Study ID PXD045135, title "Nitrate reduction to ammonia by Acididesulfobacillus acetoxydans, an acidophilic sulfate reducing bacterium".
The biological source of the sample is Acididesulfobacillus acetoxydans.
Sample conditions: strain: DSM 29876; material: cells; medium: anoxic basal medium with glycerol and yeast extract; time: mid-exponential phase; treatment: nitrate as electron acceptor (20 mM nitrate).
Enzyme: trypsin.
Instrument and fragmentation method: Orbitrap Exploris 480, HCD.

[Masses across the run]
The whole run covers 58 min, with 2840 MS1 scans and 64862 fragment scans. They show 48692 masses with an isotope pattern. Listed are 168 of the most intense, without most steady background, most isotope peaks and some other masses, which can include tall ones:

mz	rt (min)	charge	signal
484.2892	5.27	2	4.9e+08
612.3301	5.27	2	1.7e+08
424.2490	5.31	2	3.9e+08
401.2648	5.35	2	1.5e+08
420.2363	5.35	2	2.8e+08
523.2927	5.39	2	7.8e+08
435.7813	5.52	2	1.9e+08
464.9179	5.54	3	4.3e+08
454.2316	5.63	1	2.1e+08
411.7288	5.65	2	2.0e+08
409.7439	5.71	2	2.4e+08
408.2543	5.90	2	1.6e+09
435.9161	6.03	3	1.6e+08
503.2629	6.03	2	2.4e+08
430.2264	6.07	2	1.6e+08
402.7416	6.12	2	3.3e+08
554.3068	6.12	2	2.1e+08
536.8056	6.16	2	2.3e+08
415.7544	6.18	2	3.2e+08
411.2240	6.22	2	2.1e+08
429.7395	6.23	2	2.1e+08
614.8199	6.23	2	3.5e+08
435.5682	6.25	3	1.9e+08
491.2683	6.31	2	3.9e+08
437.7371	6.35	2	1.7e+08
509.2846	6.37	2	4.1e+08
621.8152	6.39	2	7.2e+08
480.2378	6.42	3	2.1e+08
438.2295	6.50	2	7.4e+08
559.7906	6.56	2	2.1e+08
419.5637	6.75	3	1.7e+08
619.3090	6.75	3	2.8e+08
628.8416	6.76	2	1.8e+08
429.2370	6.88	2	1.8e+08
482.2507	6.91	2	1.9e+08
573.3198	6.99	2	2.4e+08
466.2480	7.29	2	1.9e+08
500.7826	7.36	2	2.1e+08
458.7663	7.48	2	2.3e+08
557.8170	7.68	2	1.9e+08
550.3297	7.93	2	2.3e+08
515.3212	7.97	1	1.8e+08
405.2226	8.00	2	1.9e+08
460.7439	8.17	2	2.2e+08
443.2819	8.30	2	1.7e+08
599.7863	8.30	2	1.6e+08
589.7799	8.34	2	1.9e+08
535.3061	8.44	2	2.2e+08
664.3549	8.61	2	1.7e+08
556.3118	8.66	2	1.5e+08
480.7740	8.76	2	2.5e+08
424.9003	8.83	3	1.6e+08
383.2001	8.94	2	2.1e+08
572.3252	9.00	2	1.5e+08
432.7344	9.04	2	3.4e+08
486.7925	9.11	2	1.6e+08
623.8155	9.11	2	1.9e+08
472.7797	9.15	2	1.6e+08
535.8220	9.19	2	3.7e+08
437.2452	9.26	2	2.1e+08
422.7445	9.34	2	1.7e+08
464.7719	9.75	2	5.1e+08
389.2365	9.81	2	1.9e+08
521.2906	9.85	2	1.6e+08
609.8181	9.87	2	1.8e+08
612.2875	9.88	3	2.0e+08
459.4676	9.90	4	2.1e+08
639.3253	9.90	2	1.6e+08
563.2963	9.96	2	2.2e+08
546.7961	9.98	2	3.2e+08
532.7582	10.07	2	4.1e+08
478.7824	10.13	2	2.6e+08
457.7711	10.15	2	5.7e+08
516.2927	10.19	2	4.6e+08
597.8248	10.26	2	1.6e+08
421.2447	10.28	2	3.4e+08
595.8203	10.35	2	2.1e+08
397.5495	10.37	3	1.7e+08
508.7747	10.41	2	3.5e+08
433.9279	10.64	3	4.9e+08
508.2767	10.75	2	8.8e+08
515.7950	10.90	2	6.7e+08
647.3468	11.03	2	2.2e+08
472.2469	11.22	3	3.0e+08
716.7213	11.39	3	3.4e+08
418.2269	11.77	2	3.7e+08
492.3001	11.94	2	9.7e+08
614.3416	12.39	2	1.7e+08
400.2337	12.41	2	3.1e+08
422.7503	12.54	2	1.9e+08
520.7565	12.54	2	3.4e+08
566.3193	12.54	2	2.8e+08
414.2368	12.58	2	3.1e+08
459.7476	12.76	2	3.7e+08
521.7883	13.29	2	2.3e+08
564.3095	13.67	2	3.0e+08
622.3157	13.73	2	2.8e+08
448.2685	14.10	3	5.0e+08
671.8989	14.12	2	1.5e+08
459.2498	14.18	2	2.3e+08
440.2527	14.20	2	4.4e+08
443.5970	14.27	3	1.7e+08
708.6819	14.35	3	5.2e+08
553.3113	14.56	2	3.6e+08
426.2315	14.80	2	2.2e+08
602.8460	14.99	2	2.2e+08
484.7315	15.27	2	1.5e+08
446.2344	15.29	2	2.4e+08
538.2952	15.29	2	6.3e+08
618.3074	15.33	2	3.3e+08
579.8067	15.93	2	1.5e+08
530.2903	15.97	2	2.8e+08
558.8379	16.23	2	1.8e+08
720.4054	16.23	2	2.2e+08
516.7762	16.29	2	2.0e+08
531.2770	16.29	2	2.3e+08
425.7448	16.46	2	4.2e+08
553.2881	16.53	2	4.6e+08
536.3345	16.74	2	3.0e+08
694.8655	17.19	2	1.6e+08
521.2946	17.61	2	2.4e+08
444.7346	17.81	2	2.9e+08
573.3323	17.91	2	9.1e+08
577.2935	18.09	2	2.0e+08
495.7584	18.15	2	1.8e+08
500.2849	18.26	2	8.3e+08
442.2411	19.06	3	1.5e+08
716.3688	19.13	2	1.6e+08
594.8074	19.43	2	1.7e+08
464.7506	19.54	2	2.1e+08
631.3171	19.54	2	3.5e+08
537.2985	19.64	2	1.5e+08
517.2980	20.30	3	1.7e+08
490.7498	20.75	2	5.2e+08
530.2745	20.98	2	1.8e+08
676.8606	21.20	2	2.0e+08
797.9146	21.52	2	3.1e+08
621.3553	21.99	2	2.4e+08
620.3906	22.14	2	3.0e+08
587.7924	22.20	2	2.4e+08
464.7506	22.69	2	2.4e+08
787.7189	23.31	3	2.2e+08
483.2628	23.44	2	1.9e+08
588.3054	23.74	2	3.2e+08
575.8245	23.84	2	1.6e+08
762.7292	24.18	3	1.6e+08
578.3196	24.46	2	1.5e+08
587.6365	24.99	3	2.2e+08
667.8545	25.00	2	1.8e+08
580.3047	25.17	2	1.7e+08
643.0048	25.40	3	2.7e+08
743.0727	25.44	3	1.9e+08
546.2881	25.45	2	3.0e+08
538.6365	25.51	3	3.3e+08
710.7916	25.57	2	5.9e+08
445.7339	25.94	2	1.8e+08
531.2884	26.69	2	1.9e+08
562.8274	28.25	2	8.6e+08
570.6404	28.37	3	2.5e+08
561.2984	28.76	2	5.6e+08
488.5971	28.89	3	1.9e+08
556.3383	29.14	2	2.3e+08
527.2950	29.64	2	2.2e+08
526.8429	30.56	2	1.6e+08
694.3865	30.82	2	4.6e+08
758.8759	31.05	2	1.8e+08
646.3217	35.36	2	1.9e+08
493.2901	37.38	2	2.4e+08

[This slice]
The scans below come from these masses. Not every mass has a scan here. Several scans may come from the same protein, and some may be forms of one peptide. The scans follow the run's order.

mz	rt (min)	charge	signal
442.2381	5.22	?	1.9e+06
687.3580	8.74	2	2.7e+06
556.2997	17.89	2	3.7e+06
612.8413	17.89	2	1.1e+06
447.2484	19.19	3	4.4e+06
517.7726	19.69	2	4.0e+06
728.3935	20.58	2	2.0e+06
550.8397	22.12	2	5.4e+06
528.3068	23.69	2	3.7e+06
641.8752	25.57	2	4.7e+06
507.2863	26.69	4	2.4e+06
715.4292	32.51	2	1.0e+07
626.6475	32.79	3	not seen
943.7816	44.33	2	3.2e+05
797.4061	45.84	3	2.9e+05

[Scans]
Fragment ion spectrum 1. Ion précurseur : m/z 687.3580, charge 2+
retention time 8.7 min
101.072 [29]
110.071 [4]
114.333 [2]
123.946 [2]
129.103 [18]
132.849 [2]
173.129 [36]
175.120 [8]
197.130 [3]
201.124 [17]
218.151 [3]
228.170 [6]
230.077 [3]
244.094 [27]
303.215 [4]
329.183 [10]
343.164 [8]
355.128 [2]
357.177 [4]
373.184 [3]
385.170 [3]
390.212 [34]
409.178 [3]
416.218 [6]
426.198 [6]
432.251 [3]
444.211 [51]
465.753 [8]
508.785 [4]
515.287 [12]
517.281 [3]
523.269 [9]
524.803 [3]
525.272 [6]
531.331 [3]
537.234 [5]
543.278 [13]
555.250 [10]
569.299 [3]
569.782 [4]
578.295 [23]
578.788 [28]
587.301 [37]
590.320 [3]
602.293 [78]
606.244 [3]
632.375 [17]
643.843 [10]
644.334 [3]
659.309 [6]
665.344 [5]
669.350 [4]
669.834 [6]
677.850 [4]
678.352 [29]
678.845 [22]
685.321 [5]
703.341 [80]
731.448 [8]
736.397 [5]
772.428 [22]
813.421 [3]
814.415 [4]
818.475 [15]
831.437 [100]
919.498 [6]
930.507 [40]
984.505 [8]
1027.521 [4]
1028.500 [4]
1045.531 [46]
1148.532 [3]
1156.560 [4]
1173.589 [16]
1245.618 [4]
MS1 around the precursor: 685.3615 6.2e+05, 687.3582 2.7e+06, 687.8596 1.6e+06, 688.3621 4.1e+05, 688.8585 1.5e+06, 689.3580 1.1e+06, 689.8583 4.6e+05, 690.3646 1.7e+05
Candidates, best first:
- SLQDVKTPDQSR - 0.99
Source protein: 3-deoxy-8-phosphooctulonate synthase/3-deoxy-7-phosphoheptulonate synthase (DEACI_3137, A0A8S0X1Z1)
Labelled peaks:
- y1, 175.120
- y3, 390.212
- y5, 602.293
- y6, 703.341
- y7, 831.437
- y7^2+, 416.218
- y8, 930.507
- y8^2+, 465.753
- y9, 1045.531
- y9^2+, 523.269
- y10, 1173.589
- y10^2+, 587.301
- y11^2+, 643.843
- b2, 201.124
- b3, 329.183
- b4, 444.211
- b5, 543.278
- b7, 772.428
- b9, 984.505
- y3-17, 373.184
- y7-18, 813.421
- y7-17, 814.415
- y9-18, 1027.521
- y9-17, 1028.500
- y10-17, 1156.560
- y10-18^2+, 578.295
- y10-17^2+, 578.788
- b4-18, 426.198
- b5-18, 525.272
- a2, 173.129
- a5, 515.287
- precursor-18^2+, 678.352
- precursor-17^2+, 678.845
- int(VK), 228.170
- int(QD), 244.094
- int(QDV), 343.164
- int(LQD), 357.177
- Q immonium, 101.072

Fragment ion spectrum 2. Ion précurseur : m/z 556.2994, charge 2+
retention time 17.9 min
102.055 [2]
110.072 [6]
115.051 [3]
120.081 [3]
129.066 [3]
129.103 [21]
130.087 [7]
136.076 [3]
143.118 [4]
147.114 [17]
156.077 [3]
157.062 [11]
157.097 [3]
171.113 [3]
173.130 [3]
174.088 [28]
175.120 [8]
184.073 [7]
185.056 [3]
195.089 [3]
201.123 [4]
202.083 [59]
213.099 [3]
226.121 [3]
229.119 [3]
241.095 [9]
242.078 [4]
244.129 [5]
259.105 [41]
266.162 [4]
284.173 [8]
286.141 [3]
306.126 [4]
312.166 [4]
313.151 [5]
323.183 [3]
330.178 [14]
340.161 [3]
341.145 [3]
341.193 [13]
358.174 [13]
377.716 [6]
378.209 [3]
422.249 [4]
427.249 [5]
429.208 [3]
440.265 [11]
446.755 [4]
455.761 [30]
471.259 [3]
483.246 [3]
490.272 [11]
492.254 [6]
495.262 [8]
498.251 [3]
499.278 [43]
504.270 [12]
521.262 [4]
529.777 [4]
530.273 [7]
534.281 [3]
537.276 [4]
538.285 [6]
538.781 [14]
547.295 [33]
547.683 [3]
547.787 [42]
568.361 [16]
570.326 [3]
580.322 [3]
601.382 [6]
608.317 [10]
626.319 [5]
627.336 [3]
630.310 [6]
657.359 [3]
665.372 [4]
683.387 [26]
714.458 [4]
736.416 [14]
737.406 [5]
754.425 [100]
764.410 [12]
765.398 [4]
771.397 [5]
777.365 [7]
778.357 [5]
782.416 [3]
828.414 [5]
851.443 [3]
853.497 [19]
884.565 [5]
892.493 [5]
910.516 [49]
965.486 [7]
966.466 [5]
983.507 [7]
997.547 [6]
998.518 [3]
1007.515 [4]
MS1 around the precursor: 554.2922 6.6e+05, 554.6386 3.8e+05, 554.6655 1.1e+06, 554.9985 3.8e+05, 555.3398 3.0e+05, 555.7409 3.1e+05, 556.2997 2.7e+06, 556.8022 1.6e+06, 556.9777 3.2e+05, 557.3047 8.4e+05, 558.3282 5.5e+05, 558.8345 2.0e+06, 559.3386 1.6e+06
Candidates, best first:
- NSGVADKVGHK - 0.99
Source protein: CO dehydrogenase/acetyl-CoA synthase delta subunit, TIM barrel (DEACI_1303, A0A8S0VXF1)
Labelled peaks:
- y1, 147.114
- y2, 284.173
- y3, 341.193
- y4, 440.265
- y5, 568.361
- y6, 683.387
- y7, 754.425
- y7^2+, 377.716
- y8, 853.497
- y8^2+, 427.249
- y9, 910.516
- y9^2+, 455.761
- y10, 997.547
- y10^2+, 499.278
- b2, 202.083
- b3, 259.105
- b4, 358.174
- b5, 429.208
- b8, 771.397
- b10, 965.486
- b10^2+, 483.246
- y1-18, 129.103
- y1-17, 130.087
- y2-18, 266.162
- y3-18, 323.183
- y6-18, 665.372
- y7-18, 736.416
- y9-18^2+, 446.755
- y10-18^2+, 490.272
- b2-18, 184.073
- b2-17, 185.056
- b3-18, 241.095
- b3-17, 242.078
- b4-18, 340.161
- b4-17, 341.145
- a2, 174.088
- a4, 330.178
- precursor-18^2+, 547.295
- precursor-17^2+, 547.787
- int(VA-28), 143.118
- int(GV), 157.097
- int(VA), 171.113
- int(GH), 195.089
- int(DK), 244.129
- int(VAD), 286.141
- H immonium, 110.072

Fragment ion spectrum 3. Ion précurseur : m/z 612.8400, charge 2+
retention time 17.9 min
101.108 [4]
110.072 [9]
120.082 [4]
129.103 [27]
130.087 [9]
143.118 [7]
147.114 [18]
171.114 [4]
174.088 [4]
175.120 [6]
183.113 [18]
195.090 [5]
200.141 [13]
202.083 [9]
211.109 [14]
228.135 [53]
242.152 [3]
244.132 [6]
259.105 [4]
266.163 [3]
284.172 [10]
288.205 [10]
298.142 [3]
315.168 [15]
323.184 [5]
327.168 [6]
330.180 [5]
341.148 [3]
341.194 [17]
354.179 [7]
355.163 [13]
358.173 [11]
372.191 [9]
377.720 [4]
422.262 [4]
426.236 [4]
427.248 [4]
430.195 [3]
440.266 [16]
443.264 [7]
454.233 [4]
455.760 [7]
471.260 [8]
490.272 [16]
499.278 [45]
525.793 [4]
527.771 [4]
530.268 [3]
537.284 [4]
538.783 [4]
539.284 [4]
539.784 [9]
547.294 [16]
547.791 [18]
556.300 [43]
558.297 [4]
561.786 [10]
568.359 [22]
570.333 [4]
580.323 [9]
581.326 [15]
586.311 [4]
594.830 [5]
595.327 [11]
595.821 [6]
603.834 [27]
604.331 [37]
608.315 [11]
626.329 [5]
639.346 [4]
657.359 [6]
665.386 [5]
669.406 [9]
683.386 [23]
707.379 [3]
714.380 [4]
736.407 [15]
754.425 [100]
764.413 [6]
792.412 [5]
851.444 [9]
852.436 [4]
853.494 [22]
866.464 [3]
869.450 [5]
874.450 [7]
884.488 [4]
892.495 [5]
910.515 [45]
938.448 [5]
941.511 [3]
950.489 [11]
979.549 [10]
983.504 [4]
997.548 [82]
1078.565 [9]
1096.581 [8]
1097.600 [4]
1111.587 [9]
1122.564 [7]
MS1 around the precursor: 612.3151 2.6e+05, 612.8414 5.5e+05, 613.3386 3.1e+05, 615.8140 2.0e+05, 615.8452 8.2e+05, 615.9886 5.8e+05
Compared with scan 2, the neutral mass is about 113.08 Da heavier. The two peak together, so the shorter may have broken off the longer in the ion source. Recurring here: that scan's y7, y7^2+, y8, y8^2+, y9, y9^2+, y10 and y10^2+. Moved by the same mass: scan 2's b2 to 315.168 (b3 here), b3 to 372.191 (b4 here), b4 to 471.260 (b5 here), b8 to 884.488 (b9 here), b10 to 1078.565 (b11 here).
Candidates, best first:
- LNSGVADKVGHK - 0.99
Source protein: CO dehydrogenase/acetyl-CoA synthase delta subunit, TIM barrel (DEACI_1303, A0A8S0VXF1)
Labelled peaks:
- y1, 147.114
- y2, 284.172
- y3, 341.194
- y4, 440.266
- y5, 568.359
- y6, 683.386
- y7, 754.425
- y7^2+, 377.720
- y8, 853.494
- y8^2+, 427.248
- y9, 910.515
- y9^2+, 455.760
- y10, 997.548
- y10^2+, 499.278
- y11, 1111.587
- y11^2+, 556.300
- b2, 228.135
- b3, 315.168
- b4, 372.191
- b5, 471.260
- b9, 884.488
- b10, 941.511
- b11, 1078.565
- b11^2+, 539.784
- y1-18, 129.103
- y1-17, 130.087
- y2-18, 266.163
- y3-18, 323.184
- y7-18, 736.407
- y10-18^2+, 490.272
- y11-18^2+, 547.294
- y11-17^2+, 547.791
- b2-17, 211.109
- b3-17, 298.142
- b4-18, 354.179
- b4-17, 355.163
- b5-17, 454.233
- a2, 200.141
- a5, 443.264
- precursor-18^2+, 603.834
- precursor-17^2+, 604.331
- int(VA-28), 143.118
- int(VA), 171.114
- int(NS-28), 174.088
- int(GH), 195.090
- int(NS), 202.083
- int(DK), 244.132
- int(NSG), 259.105
- int(NSGV), 358.173
- K immonium, 101.108
- H immonium, 110.072

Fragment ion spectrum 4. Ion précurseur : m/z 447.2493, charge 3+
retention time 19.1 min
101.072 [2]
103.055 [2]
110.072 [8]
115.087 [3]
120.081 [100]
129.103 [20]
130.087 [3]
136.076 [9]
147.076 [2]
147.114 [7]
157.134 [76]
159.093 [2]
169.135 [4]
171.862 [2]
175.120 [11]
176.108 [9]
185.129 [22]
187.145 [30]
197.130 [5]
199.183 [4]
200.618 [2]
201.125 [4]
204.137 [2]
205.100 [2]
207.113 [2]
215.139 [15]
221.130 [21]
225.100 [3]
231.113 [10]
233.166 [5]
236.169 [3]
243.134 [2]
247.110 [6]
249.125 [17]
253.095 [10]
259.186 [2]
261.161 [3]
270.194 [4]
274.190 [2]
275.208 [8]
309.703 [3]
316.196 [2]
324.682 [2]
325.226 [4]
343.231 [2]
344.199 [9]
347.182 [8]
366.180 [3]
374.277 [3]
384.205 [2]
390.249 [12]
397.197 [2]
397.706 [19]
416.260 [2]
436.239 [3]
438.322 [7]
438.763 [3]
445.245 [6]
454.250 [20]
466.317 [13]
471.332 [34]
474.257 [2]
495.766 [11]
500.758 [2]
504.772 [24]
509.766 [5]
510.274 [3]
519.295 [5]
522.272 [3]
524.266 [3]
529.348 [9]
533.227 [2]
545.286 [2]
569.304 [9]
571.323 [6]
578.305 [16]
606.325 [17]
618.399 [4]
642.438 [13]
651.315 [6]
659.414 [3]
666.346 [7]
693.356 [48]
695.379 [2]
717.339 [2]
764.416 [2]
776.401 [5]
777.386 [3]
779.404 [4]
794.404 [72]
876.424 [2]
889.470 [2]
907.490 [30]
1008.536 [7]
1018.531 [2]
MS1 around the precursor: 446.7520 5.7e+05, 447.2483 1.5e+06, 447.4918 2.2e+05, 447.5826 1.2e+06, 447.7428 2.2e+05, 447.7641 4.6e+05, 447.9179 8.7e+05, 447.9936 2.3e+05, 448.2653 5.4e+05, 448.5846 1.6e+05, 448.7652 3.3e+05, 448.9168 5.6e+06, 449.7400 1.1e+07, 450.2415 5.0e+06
Candidates, best first:
- ALFTLTSSESKR - 0.99
Source protein: Uncharacterized protein (DEACI_2483, A0A8S0WPB7)
Labelled peaks:
- y1, 175.120
- y3, 390.249
- y4, 519.295
- y5, 606.325
- y6, 693.356
- y6^2+, 347.182
- y7, 794.404
- y7^2+, 397.706
- y8, 907.490
- y8^2+, 454.250
- y9, 1008.536
- y9^2+, 504.772
- y10^2+, 578.305
- b2, 185.129
- y7-18, 776.401
- y8-18, 889.470
- y8-18^2+, 445.245
- y9-18^2+, 495.766
- y10-18^2+, 569.304
- a2, 157.134
- int(TL-28), 187.145
- int(TL-18), 197.130
- int(TL), 215.139
- int(FT-28), 221.130
- int(FT-18), 231.113
- int(LF-28), 233.166
- int(FT), 249.125
- int(LF), 261.161
- F immonium, 120.081
Likely co-fragmented peptide: RLPVPQEAEFR [z=3] - b2 270.194, b4 466.317, y4 522.272, y5 651.315, y7 876.424

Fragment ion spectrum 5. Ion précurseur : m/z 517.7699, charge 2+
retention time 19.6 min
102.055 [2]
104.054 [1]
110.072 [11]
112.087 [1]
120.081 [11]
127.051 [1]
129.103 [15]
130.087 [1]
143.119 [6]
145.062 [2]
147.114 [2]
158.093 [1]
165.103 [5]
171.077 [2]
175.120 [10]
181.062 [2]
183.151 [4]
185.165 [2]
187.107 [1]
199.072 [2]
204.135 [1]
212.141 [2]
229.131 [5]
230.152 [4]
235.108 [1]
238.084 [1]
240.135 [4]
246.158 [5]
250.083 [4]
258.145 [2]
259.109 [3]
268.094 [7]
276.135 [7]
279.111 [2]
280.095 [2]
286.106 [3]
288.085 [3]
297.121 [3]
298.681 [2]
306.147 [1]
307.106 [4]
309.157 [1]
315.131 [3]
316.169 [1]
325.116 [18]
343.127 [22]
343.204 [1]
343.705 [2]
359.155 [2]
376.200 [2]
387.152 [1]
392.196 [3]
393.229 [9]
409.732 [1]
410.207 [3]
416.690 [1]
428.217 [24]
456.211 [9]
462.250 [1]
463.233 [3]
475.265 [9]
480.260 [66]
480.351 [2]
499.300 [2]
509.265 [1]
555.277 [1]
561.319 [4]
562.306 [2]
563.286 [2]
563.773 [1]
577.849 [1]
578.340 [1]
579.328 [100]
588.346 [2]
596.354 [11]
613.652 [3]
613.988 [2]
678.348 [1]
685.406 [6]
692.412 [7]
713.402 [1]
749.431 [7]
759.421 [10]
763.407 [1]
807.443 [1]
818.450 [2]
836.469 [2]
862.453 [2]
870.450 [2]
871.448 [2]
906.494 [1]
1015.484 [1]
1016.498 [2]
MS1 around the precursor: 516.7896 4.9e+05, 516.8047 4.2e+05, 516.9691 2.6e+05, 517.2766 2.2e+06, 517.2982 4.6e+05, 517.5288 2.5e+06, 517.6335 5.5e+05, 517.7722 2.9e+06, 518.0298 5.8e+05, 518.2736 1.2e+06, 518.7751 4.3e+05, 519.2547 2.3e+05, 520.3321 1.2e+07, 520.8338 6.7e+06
Candidates, best first:
- ES[-18.0106]SGIVSFAR - 0.65
- E[-18.0106]SSGIVSFAR - 0.15
- ESS[-18.0106]GIVSFAR - 0.05
The doubt is over which residue is modified.
Source protein: CO dehydrogenase/acetyl-CoA synthase delta subunit, TIM barrel (DEACI_1303, A0A8S0VXF1)
Labelled peaks (top candidate):
- y1, 175.120
- y2, 246.158
- y3, 393.229
- y4, 480.260
- y5, 579.328
- y6, 692.412
- y7, 749.431
- y8, 836.469
- b2, 199.072
- b3, 286.106
- b4, 343.127
- b5, 456.211
- b6, 555.277
- y1-17, 158.093
- y2-17, 229.131
- y3-17, 376.200
- y4-18, 462.250
- y4-17, 463.233
- y5-18, 561.319
- y5-17, 562.306
- y8-18, 818.450
- y8-18^2+, 409.732
- b2-18, 181.062
- b3-18, 268.094
- b4-18, 325.116
- a1, 102.055
- a2, 171.077
- a4, 315.131
- a5, 428.217
- int(SG-18), 127.051
- int(SG), 145.062
- int(VS), 187.107
- int(SF), 235.108
- int(SGI-18), 240.135
- int(SGI), 258.145
- int(SFA), 306.147
- R-17 immonium, 112.087
- F immonium, 120.081

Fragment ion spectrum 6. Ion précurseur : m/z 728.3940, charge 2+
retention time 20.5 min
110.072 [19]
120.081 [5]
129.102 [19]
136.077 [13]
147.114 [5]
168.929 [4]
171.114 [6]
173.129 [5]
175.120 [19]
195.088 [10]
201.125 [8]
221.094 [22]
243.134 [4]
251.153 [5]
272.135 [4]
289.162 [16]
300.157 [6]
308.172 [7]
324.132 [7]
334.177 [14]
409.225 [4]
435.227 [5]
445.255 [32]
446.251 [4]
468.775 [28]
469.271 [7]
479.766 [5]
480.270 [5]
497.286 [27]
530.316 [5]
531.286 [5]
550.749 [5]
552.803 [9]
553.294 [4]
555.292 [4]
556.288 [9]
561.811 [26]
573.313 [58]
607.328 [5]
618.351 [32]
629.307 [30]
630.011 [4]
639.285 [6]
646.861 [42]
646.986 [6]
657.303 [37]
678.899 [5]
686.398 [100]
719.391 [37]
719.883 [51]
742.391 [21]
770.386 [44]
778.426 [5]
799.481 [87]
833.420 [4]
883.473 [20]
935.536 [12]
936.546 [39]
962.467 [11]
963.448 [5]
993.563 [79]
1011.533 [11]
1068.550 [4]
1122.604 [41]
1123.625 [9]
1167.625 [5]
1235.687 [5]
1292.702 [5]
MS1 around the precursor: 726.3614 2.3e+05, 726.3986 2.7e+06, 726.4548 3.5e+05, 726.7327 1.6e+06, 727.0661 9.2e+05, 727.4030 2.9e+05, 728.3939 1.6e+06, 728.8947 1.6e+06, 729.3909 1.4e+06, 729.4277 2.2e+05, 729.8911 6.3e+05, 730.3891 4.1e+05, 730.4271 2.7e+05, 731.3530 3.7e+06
Candidates, best first:
- YGLEGHLIQGVNR - 0.99
Source protein: 3-deoxy-8-phosphooctulonate synthase/3-deoxy-7-phosphoheptulonate synthase (DEACI_3137, A0A8S0X1Z1)
Labelled peaks:
- y1, 175.120
- y2, 289.162
- y4, 445.255
- y5, 573.313
- y6, 686.398
- y7, 799.481
- y8, 936.546
- y8^2+, 468.775
- y9, 993.563
- y9^2+, 497.286
- y10, 1122.604
- y10^2+, 561.811
- y11, 1235.687
- y11^2+, 618.351
- y12, 1292.702
- y12^2+, 646.861
- b2, 221.094
- b3, 334.177
- b6, 657.303
- b7, 770.386
- b8, 883.473
- b9, 1011.533
- b10, 1068.550
- b11, 1167.625
- y2-17, 272.135
- y5-17, 556.288
- y10-18^2+, 552.803
- y10-17^2+, 553.294
- b6-18, 639.285
- a6, 629.307
- a7, 742.391
- precursor-18^2+, 719.391
- precursor-17^2+, 719.883
- int(GL), 171.114
- int(GH), 195.088
- int(LE), 243.134
- int(HL), 251.153
- int(GLE), 300.157
- int(GHL), 308.172
- int(EGH), 324.132
- H immonium, 110.072
- Y immonium, 136.077

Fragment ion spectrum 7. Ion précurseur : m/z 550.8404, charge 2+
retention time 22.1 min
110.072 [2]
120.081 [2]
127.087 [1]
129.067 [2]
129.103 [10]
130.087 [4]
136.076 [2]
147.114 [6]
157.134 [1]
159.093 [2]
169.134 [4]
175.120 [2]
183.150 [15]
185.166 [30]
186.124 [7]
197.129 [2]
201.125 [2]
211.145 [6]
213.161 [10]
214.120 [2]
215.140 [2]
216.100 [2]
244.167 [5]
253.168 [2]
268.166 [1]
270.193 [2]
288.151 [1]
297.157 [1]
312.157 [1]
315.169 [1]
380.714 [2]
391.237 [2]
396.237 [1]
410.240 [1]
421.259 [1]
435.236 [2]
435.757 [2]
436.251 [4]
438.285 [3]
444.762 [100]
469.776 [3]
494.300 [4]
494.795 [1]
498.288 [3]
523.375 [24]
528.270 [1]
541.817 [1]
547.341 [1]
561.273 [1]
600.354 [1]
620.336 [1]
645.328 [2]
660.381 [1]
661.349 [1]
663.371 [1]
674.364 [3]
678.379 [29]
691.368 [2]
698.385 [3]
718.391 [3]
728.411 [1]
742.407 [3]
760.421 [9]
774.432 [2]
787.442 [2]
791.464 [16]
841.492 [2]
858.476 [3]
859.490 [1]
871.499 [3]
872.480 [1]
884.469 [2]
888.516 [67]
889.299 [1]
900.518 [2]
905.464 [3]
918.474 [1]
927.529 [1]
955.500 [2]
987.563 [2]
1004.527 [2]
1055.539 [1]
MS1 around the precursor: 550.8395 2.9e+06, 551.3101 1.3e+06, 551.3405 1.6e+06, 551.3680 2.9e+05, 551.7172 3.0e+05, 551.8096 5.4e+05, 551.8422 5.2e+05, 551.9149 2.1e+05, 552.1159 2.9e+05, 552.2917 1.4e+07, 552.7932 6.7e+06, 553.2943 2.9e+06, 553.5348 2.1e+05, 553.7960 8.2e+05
Candidates, best first:
- IVPIMRPFK - 0.99
Source protein: 3-deoxy-8-phosphooctulonate synthase/3-deoxy-7-phosphoheptulonate synthase (DEACI_3137, A0A8S0X1Z1)
Labelled peaks:
- y1, 147.114
- y3, 391.237
- y4, 547.341
- y5, 678.379
- y6, 791.464
- y6^2+, 396.237
- y7, 888.516
- y7^2+, 444.762
- y8^2+, 494.300
- b2, 213.161
- y1-18, 129.103
- y1-17, 130.087
- y5-17, 661.349
- y6-17, 774.432
- y7-17, 871.499
- y7-17^2+, 436.251
- a2, 185.166
- int(VP-28), 169.134
- int(PI-28), 183.150
- int(VP), 197.129
- int(PI), 211.145
- int(MR), 288.151
- int(PIMR), 498.288
- F immonium, 120.081
Likely co-fragmented peptide: NVTIIAMDPK [z=2] - b2 214.120, y2 244.167, b3 315.169, y5 561.273, y6 674.364, y7 787.442, b9 955.500, y9 987.563

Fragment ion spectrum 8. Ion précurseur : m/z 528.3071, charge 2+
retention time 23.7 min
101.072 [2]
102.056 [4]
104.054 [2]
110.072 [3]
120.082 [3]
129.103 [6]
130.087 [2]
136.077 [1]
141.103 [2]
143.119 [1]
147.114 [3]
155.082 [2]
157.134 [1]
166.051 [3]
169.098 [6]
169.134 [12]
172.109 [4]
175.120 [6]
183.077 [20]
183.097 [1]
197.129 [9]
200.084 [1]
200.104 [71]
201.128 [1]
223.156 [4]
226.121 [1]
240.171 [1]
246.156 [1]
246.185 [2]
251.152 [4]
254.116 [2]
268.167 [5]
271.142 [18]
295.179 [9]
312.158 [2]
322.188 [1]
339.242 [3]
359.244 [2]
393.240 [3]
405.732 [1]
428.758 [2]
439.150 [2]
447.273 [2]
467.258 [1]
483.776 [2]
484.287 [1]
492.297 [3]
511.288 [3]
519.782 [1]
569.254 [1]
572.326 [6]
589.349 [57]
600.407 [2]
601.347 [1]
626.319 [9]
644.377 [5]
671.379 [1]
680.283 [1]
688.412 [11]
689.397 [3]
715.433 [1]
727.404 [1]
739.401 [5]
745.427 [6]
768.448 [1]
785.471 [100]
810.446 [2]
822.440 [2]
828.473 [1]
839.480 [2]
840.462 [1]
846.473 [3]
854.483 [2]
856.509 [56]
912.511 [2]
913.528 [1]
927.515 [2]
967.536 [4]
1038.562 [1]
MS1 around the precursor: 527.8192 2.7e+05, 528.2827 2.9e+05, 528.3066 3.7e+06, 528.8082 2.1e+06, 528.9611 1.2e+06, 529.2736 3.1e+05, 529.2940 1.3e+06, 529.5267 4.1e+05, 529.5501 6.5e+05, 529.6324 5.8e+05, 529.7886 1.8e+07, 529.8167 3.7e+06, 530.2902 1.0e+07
Candidates, best first:
- AQAPVPGIFR - 0.99
Source protein: 7,8-dihydroneopterin aldolase (DEACI_0550, A0A8S0XAI9)
Labelled peaks:
- y1, 175.120
- y2, 322.188
- y4, 492.297
- y5, 589.349
- y5^2+, 295.179
- y6, 688.412
- y7, 785.471
- y7^2+, 393.240
- y8, 856.509
- y8^2+, 428.758
- b2, 200.104
- b3, 271.142
- y5-17, 572.326
- y7-17, 768.448
- y8-17, 839.480
- y9-17, 967.536
- b2-17, 183.077
- b3-17, 254.116
- a2, 172.109
- int(AP-28), 141.103
- int(PG), 155.082
- int(AP), 169.098
- int(PV-28), 169.134
- int(PV), 197.129
- int(APV), 268.167
- Q immonium, 101.072
- F immonium, 120.082
Likely co-fragmented peptide: KGEPVDITTDGLLAR [z=3] - y2 246.156, y3 359.244, b5 511.288, b6 626.319, y6 644.377, b7 739.401, y7 745.427, y8 846.473

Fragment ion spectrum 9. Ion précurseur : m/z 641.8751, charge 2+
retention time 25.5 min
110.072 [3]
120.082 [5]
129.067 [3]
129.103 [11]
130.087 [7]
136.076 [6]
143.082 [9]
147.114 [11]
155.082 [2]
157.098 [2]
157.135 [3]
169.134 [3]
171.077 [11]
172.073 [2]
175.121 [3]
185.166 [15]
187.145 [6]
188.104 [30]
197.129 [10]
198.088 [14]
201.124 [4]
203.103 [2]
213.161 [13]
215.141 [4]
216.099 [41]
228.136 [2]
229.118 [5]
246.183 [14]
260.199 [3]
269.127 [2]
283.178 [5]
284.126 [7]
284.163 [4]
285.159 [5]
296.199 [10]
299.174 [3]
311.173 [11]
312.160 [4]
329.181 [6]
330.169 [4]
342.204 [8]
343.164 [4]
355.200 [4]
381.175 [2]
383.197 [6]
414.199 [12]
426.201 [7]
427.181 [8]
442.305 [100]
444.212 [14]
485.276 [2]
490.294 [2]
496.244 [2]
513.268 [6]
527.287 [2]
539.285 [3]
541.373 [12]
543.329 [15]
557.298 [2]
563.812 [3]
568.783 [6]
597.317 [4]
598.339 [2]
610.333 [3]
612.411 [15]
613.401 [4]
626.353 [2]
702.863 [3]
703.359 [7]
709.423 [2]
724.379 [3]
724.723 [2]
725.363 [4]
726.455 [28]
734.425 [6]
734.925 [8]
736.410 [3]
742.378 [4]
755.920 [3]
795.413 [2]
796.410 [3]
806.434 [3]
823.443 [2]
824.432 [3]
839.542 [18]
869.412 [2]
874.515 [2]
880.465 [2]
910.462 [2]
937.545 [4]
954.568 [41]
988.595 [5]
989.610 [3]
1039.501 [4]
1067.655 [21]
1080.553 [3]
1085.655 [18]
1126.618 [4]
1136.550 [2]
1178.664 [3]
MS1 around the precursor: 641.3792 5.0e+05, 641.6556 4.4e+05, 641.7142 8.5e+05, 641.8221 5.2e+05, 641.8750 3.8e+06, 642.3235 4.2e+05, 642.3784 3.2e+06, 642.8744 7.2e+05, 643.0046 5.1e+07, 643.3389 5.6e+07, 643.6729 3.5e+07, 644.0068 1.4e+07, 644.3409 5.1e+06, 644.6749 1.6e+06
Candidates, best first:
- NTLDLNAVPVVK - 0.99
Source protein: 3-deoxy-8-phosphooctulonate synthase/3-deoxy-7-phosphoheptulonate synthase (DEACI_3137, A0A8S0X1Z1)
Labelled peaks:
- y1, 147.114
- y2, 246.183
- y4, 442.305
- y5, 541.373
- y6, 612.411
- y7, 726.455
- y8, 839.542
- y9, 954.568
- y10, 1067.655
- b2, 216.099
- b3, 329.181
- b4, 444.212
- b5, 557.298
- b7, 742.378
- y1-18, 129.103
- y1-17, 130.087
- y7-17, 709.423
- y9-17, 937.545
- b2-18, 198.088
- b3-18, 311.173
- b3-17, 312.160
- b4-18, 426.201
- b4-17, 427.181
- b5-18, 539.285
- b8-18, 823.443
- a2, 188.104
- int(VP-28), 169.134
- int(TL-28), 187.145
- int(VP), 197.129
- int(LD-28), 201.124
- int(TL), 215.141
- int(LN), 228.136
- int(LD), 229.118
- int(NAV), 285.159
- int(VPV), 296.199
- int(LNA), 299.174
- int(TLD), 330.169
- int(LDL), 342.204
- int(DLN), 343.164
- int(DLNA), 414.199

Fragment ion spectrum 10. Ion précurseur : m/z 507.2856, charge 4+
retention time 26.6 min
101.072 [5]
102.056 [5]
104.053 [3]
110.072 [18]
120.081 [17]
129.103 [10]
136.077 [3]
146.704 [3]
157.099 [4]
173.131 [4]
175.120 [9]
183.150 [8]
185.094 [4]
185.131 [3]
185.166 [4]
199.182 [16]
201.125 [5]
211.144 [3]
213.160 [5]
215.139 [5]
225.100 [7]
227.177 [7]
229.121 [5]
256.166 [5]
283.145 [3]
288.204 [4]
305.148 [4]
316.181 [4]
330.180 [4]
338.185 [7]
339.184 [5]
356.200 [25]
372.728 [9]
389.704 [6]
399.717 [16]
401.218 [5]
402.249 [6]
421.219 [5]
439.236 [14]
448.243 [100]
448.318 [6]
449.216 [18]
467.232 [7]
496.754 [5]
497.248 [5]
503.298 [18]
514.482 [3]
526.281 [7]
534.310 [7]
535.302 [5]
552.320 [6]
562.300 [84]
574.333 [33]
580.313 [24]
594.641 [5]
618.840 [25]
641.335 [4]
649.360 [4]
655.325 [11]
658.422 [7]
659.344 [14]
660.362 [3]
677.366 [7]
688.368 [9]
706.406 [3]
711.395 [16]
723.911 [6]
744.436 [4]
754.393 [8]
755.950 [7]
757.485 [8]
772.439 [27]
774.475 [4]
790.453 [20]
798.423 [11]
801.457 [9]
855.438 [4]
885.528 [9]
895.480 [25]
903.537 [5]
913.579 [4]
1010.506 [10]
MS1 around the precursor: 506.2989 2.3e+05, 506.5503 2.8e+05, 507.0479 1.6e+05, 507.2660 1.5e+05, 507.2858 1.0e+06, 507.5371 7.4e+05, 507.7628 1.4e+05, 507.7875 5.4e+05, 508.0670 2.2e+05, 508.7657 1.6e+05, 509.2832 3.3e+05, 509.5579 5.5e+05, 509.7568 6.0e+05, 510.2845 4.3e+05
Candidates, best first:
- ELSHLPILIDPSHATGVAR - 0.99
Source protein: 3-deoxy-8-phosphooctulonate synthase/3-deoxy-7-phosphoheptulonate synthase (DEACI_3137, A0A8S0X1Z1)
Labelled peaks:
- y1, 175.120
- y4, 402.249
- y5, 503.298
- y6, 574.333
- y7, 711.395
- y7^2+, 356.200
- y8, 798.423
- y8^2+, 399.717
- y9, 895.480
- y9^2+, 448.243
- y10, 1010.506
- y11^2+, 562.300
- y12^2+, 618.840
- y14^2+, 723.911
- b4, 467.232
- b5, 580.313
- b6, 677.366
- b6^2+, 339.184
- b7, 790.453
- b8, 903.537
- y9-18^2+, 439.236
- y10-18^2+, 496.754
- y10-17^2+, 497.248
- b4-18, 449.216
- b6-18^2+, 330.180
- b7-18, 772.439
- b8-18, 885.528
- b12-18^2+, 649.360
- a1, 102.056
- a2, 215.139
- a5, 552.320
- int(GV-28), 129.103
- int(GV), 157.099
- int(LS-28), 173.131
- int(LP-28), 183.150
- int(PS), 185.094
- int(IL-28), 199.182
- int(LS), 201.125
- int(LP), 211.144
- int(SH), 225.100
- int(IL), 227.177
- int(ID), 229.121
- int(LSH), 338.185
- H immonium, 110.072

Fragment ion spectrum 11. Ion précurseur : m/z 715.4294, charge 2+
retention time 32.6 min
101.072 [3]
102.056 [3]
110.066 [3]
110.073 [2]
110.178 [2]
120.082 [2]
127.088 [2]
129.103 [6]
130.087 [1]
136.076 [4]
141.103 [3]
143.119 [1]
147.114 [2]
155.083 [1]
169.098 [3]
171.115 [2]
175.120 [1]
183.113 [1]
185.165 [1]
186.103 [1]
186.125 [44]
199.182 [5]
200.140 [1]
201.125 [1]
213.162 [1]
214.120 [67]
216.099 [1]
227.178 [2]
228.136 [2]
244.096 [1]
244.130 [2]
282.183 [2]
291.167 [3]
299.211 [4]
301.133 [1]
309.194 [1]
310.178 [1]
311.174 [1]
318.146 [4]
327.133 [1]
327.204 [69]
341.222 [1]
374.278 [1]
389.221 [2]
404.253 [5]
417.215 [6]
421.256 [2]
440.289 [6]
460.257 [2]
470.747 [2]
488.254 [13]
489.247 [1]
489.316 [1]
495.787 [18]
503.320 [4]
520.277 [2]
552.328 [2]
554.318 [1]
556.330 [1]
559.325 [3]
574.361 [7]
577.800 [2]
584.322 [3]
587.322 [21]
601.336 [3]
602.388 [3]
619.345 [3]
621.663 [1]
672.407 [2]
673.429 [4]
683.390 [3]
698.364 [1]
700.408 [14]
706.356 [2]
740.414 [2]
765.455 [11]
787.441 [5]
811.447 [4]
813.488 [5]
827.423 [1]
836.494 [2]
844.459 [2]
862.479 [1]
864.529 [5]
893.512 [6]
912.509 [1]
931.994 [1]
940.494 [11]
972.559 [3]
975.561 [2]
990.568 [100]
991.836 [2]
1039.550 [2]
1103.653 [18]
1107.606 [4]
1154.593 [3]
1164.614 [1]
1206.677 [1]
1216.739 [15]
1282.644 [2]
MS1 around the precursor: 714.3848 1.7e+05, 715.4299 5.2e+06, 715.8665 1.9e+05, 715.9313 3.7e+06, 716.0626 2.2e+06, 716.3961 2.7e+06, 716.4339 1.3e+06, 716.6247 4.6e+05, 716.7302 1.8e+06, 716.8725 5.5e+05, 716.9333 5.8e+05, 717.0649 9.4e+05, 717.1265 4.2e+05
Candidates, best first:
- NVIIPGYVAVISGK - 0.99
Source protein: CO dehydrogenase/acetyl-CoA synthase delta subunit, TIM barrel (DEACI_1303, A0A8S0VXF1)
Labelled peaks:
- y1, 147.114
- y3, 291.167
- y4, 404.253
- y5, 503.320
- y6, 574.361
- y7, 673.429
- y8, 836.494
- y9, 893.512
- y10, 990.568
- y10^2+, 495.787
- y11, 1103.653
- y11^2+, 552.328
- y12, 1216.739
- b2, 214.120
- b3, 327.204
- b4, 440.289
- y1-18, 129.103
- y1-17, 130.087
- y10-18, 972.559
- b3-18, 309.194
- b3-17, 310.178
- a2, 186.125
- a3, 299.211
- int(PG-28), 127.088
- int(PG), 155.083
- int(IS-18), 183.113
- int(VI-28), 185.165
- int(II-28), 199.182
- int(IS), 201.125
- int(VI), 213.162
- int(II), 227.178
- int(PGY), 318.146
- int(PGYV), 417.215
- int(PGYVA), 488.254
- int(PGYVAV), 587.322
- Y immonium, 136.076
Likely co-fragmented peptide: GLLHYVGAEVDQVYLDKVK [z=3] - b2 171.115, y3 374.278, b4 421.256, b5 584.322, y5 602.388, b6 683.390, b7 740.414, y6 765.455, b8 811.447, y7 864.529, b9 940.494, y9 1107.606, b11 1154.593, y10 1206.677, b12 1282.644

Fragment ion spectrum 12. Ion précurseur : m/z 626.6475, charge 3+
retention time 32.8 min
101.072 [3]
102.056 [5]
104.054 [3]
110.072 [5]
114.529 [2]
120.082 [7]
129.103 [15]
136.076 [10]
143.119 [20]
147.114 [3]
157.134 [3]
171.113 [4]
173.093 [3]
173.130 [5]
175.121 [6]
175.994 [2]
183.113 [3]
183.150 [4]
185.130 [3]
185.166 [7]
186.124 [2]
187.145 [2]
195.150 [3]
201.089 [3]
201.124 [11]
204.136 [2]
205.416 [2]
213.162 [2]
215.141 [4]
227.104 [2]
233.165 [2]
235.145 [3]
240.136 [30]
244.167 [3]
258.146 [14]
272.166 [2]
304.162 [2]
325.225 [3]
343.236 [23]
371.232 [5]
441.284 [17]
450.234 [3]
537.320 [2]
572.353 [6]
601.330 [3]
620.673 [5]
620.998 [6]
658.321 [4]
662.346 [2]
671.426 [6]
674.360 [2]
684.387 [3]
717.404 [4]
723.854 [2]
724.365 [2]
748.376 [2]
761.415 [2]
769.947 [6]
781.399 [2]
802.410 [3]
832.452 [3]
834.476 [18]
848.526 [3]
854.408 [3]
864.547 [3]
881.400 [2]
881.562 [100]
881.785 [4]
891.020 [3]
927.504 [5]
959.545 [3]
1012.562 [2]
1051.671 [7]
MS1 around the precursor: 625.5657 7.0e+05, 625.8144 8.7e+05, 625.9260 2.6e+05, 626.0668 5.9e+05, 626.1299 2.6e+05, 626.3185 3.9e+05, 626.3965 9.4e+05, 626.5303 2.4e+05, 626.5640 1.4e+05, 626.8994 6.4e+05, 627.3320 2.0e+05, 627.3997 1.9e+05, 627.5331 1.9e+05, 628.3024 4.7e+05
Candidates, best first: no confident match

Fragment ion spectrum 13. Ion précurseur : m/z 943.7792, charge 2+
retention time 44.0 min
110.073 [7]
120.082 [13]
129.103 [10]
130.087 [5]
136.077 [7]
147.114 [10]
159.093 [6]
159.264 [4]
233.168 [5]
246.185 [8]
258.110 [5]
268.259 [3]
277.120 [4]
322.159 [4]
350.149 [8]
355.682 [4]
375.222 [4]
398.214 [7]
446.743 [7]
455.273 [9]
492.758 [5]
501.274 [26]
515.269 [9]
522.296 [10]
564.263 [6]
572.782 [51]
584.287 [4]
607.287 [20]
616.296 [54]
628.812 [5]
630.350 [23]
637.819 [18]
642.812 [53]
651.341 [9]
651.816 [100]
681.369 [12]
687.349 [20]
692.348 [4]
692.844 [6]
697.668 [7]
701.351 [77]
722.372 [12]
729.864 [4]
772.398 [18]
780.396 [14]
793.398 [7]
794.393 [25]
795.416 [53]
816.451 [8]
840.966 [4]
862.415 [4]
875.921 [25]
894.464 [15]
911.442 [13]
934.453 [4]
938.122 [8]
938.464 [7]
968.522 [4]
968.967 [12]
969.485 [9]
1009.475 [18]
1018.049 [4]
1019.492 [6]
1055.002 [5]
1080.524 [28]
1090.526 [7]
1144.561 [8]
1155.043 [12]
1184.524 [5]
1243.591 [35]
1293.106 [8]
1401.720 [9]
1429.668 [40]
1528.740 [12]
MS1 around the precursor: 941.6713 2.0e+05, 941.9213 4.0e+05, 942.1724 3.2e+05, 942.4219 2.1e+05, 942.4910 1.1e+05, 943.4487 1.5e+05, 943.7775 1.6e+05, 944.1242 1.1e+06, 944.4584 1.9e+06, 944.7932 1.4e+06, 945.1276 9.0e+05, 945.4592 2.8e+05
Candidates, best first: unidentified
Some peaks fit a peptide that may have been co-isolated: AGGRIPENPHDSAVWYADTAAEFEVK [z=3] - y1 147.114, y3 375.222, b5 455.273, y4 522.296, b7 681.369, y6 722.372, b8 795.416, y10 1080.524, y11 1243.591, y12 1429.668, y13 1528.740

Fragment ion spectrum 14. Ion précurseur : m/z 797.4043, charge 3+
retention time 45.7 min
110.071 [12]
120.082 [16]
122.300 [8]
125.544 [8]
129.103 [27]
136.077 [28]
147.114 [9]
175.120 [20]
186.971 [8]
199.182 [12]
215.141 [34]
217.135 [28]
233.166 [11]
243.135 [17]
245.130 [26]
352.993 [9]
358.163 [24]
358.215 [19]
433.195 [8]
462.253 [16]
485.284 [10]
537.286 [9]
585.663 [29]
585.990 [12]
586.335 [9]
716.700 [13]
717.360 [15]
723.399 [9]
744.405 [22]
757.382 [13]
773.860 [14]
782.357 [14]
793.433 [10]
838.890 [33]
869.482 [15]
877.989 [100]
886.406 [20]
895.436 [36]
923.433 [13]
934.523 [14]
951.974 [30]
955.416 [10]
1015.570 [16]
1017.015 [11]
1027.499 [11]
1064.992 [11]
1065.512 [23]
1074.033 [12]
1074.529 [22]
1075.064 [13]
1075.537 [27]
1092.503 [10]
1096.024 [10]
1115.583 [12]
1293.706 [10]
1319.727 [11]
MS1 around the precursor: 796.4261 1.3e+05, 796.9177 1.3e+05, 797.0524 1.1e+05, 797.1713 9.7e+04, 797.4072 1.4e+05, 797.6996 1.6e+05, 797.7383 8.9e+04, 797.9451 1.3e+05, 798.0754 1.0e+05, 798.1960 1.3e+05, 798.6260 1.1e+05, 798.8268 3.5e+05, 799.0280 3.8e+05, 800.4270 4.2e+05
Candidates, best first: not identified

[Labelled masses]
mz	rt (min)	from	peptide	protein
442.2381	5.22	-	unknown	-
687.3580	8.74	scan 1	SLQDVKTPDQSR	3-deoxy-8-phosphooctulonate synthase/3-deoxy-7-phosphoheptulonate synthase (A0A8S0X1Z1)
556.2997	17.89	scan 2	NSGVADKVGHK	CO dehydrogenase/acetyl-CoA synthase delta subunit, TIM barrel (A0A8S0VXF1)
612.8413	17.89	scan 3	LNSGVADKVGHK	CO dehydrogenase/acetyl-CoA synthase delta subunit, TIM barrel (A0A8S0VXF1)
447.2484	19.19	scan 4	ALFTLTSSESKR	Uncharacterized protein (A0A8S0WPB7)
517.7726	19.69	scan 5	ES[-18.0106]SGIVSFAR (site uncertain)	CO dehydrogenase/acetyl-CoA synthase delta subunit, TIM barrel (A0A8S0VXF1)
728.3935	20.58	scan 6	YGLEGHLIQGVNR	3-deoxy-8-phosphooctulonate synthase/3-deoxy-7-phosphoheptulonate synthase (A0A8S0X1Z1)
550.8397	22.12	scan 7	IVPIMRPFK	3-deoxy-8-phosphooctulonate synthase/3-deoxy-7-phosphoheptulonate synthase (A0A8S0X1Z1)
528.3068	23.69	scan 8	AQAPVPGIFR	7,8-dihydroneopterin aldolase (A0A8S0XAI9)
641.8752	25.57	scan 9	NTLDLNAVPVVK	3-deoxy-8-phosphooctulonate synthase/3-deoxy-7-phosphoheptulonate synthase (A0A8S0X1Z1)
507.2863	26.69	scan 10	ELSHLPILIDPSHATGVAR	3-deoxy-8-phosphooctulonate synthase/3-deoxy-7-phosphoheptulonate synthase (A0A8S0X1Z1)
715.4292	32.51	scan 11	NVIIPGYVAVISGK	CO dehydrogenase/acetyl-CoA synthase delta subunit, TIM barrel (A0A8S0VXF1)
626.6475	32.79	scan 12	unknown	-
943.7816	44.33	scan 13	unknown	-
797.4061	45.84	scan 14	unknown	-

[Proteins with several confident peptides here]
- Scans 1, 6, 7, 9 and 10: 5 peptides of 3-deoxy-8-phosphooctulonate synthase/3-deoxy-7-phosphoheptulonate synthase (DEACI_3137, A0A8S0X1Z1). These scans cover residues 24-36, 62-70, 248-278 and 336-347 of its 352 residues.
- Scans 2, 3, 5 and 11: 4 peptides of CO dehydrogenase/acetyl-CoA synthase delta subunit, TIM barrel (DEACI_1303, A0A8S0VXF1). These scans cover residues 389-414 and 429-438 of its 443 residues.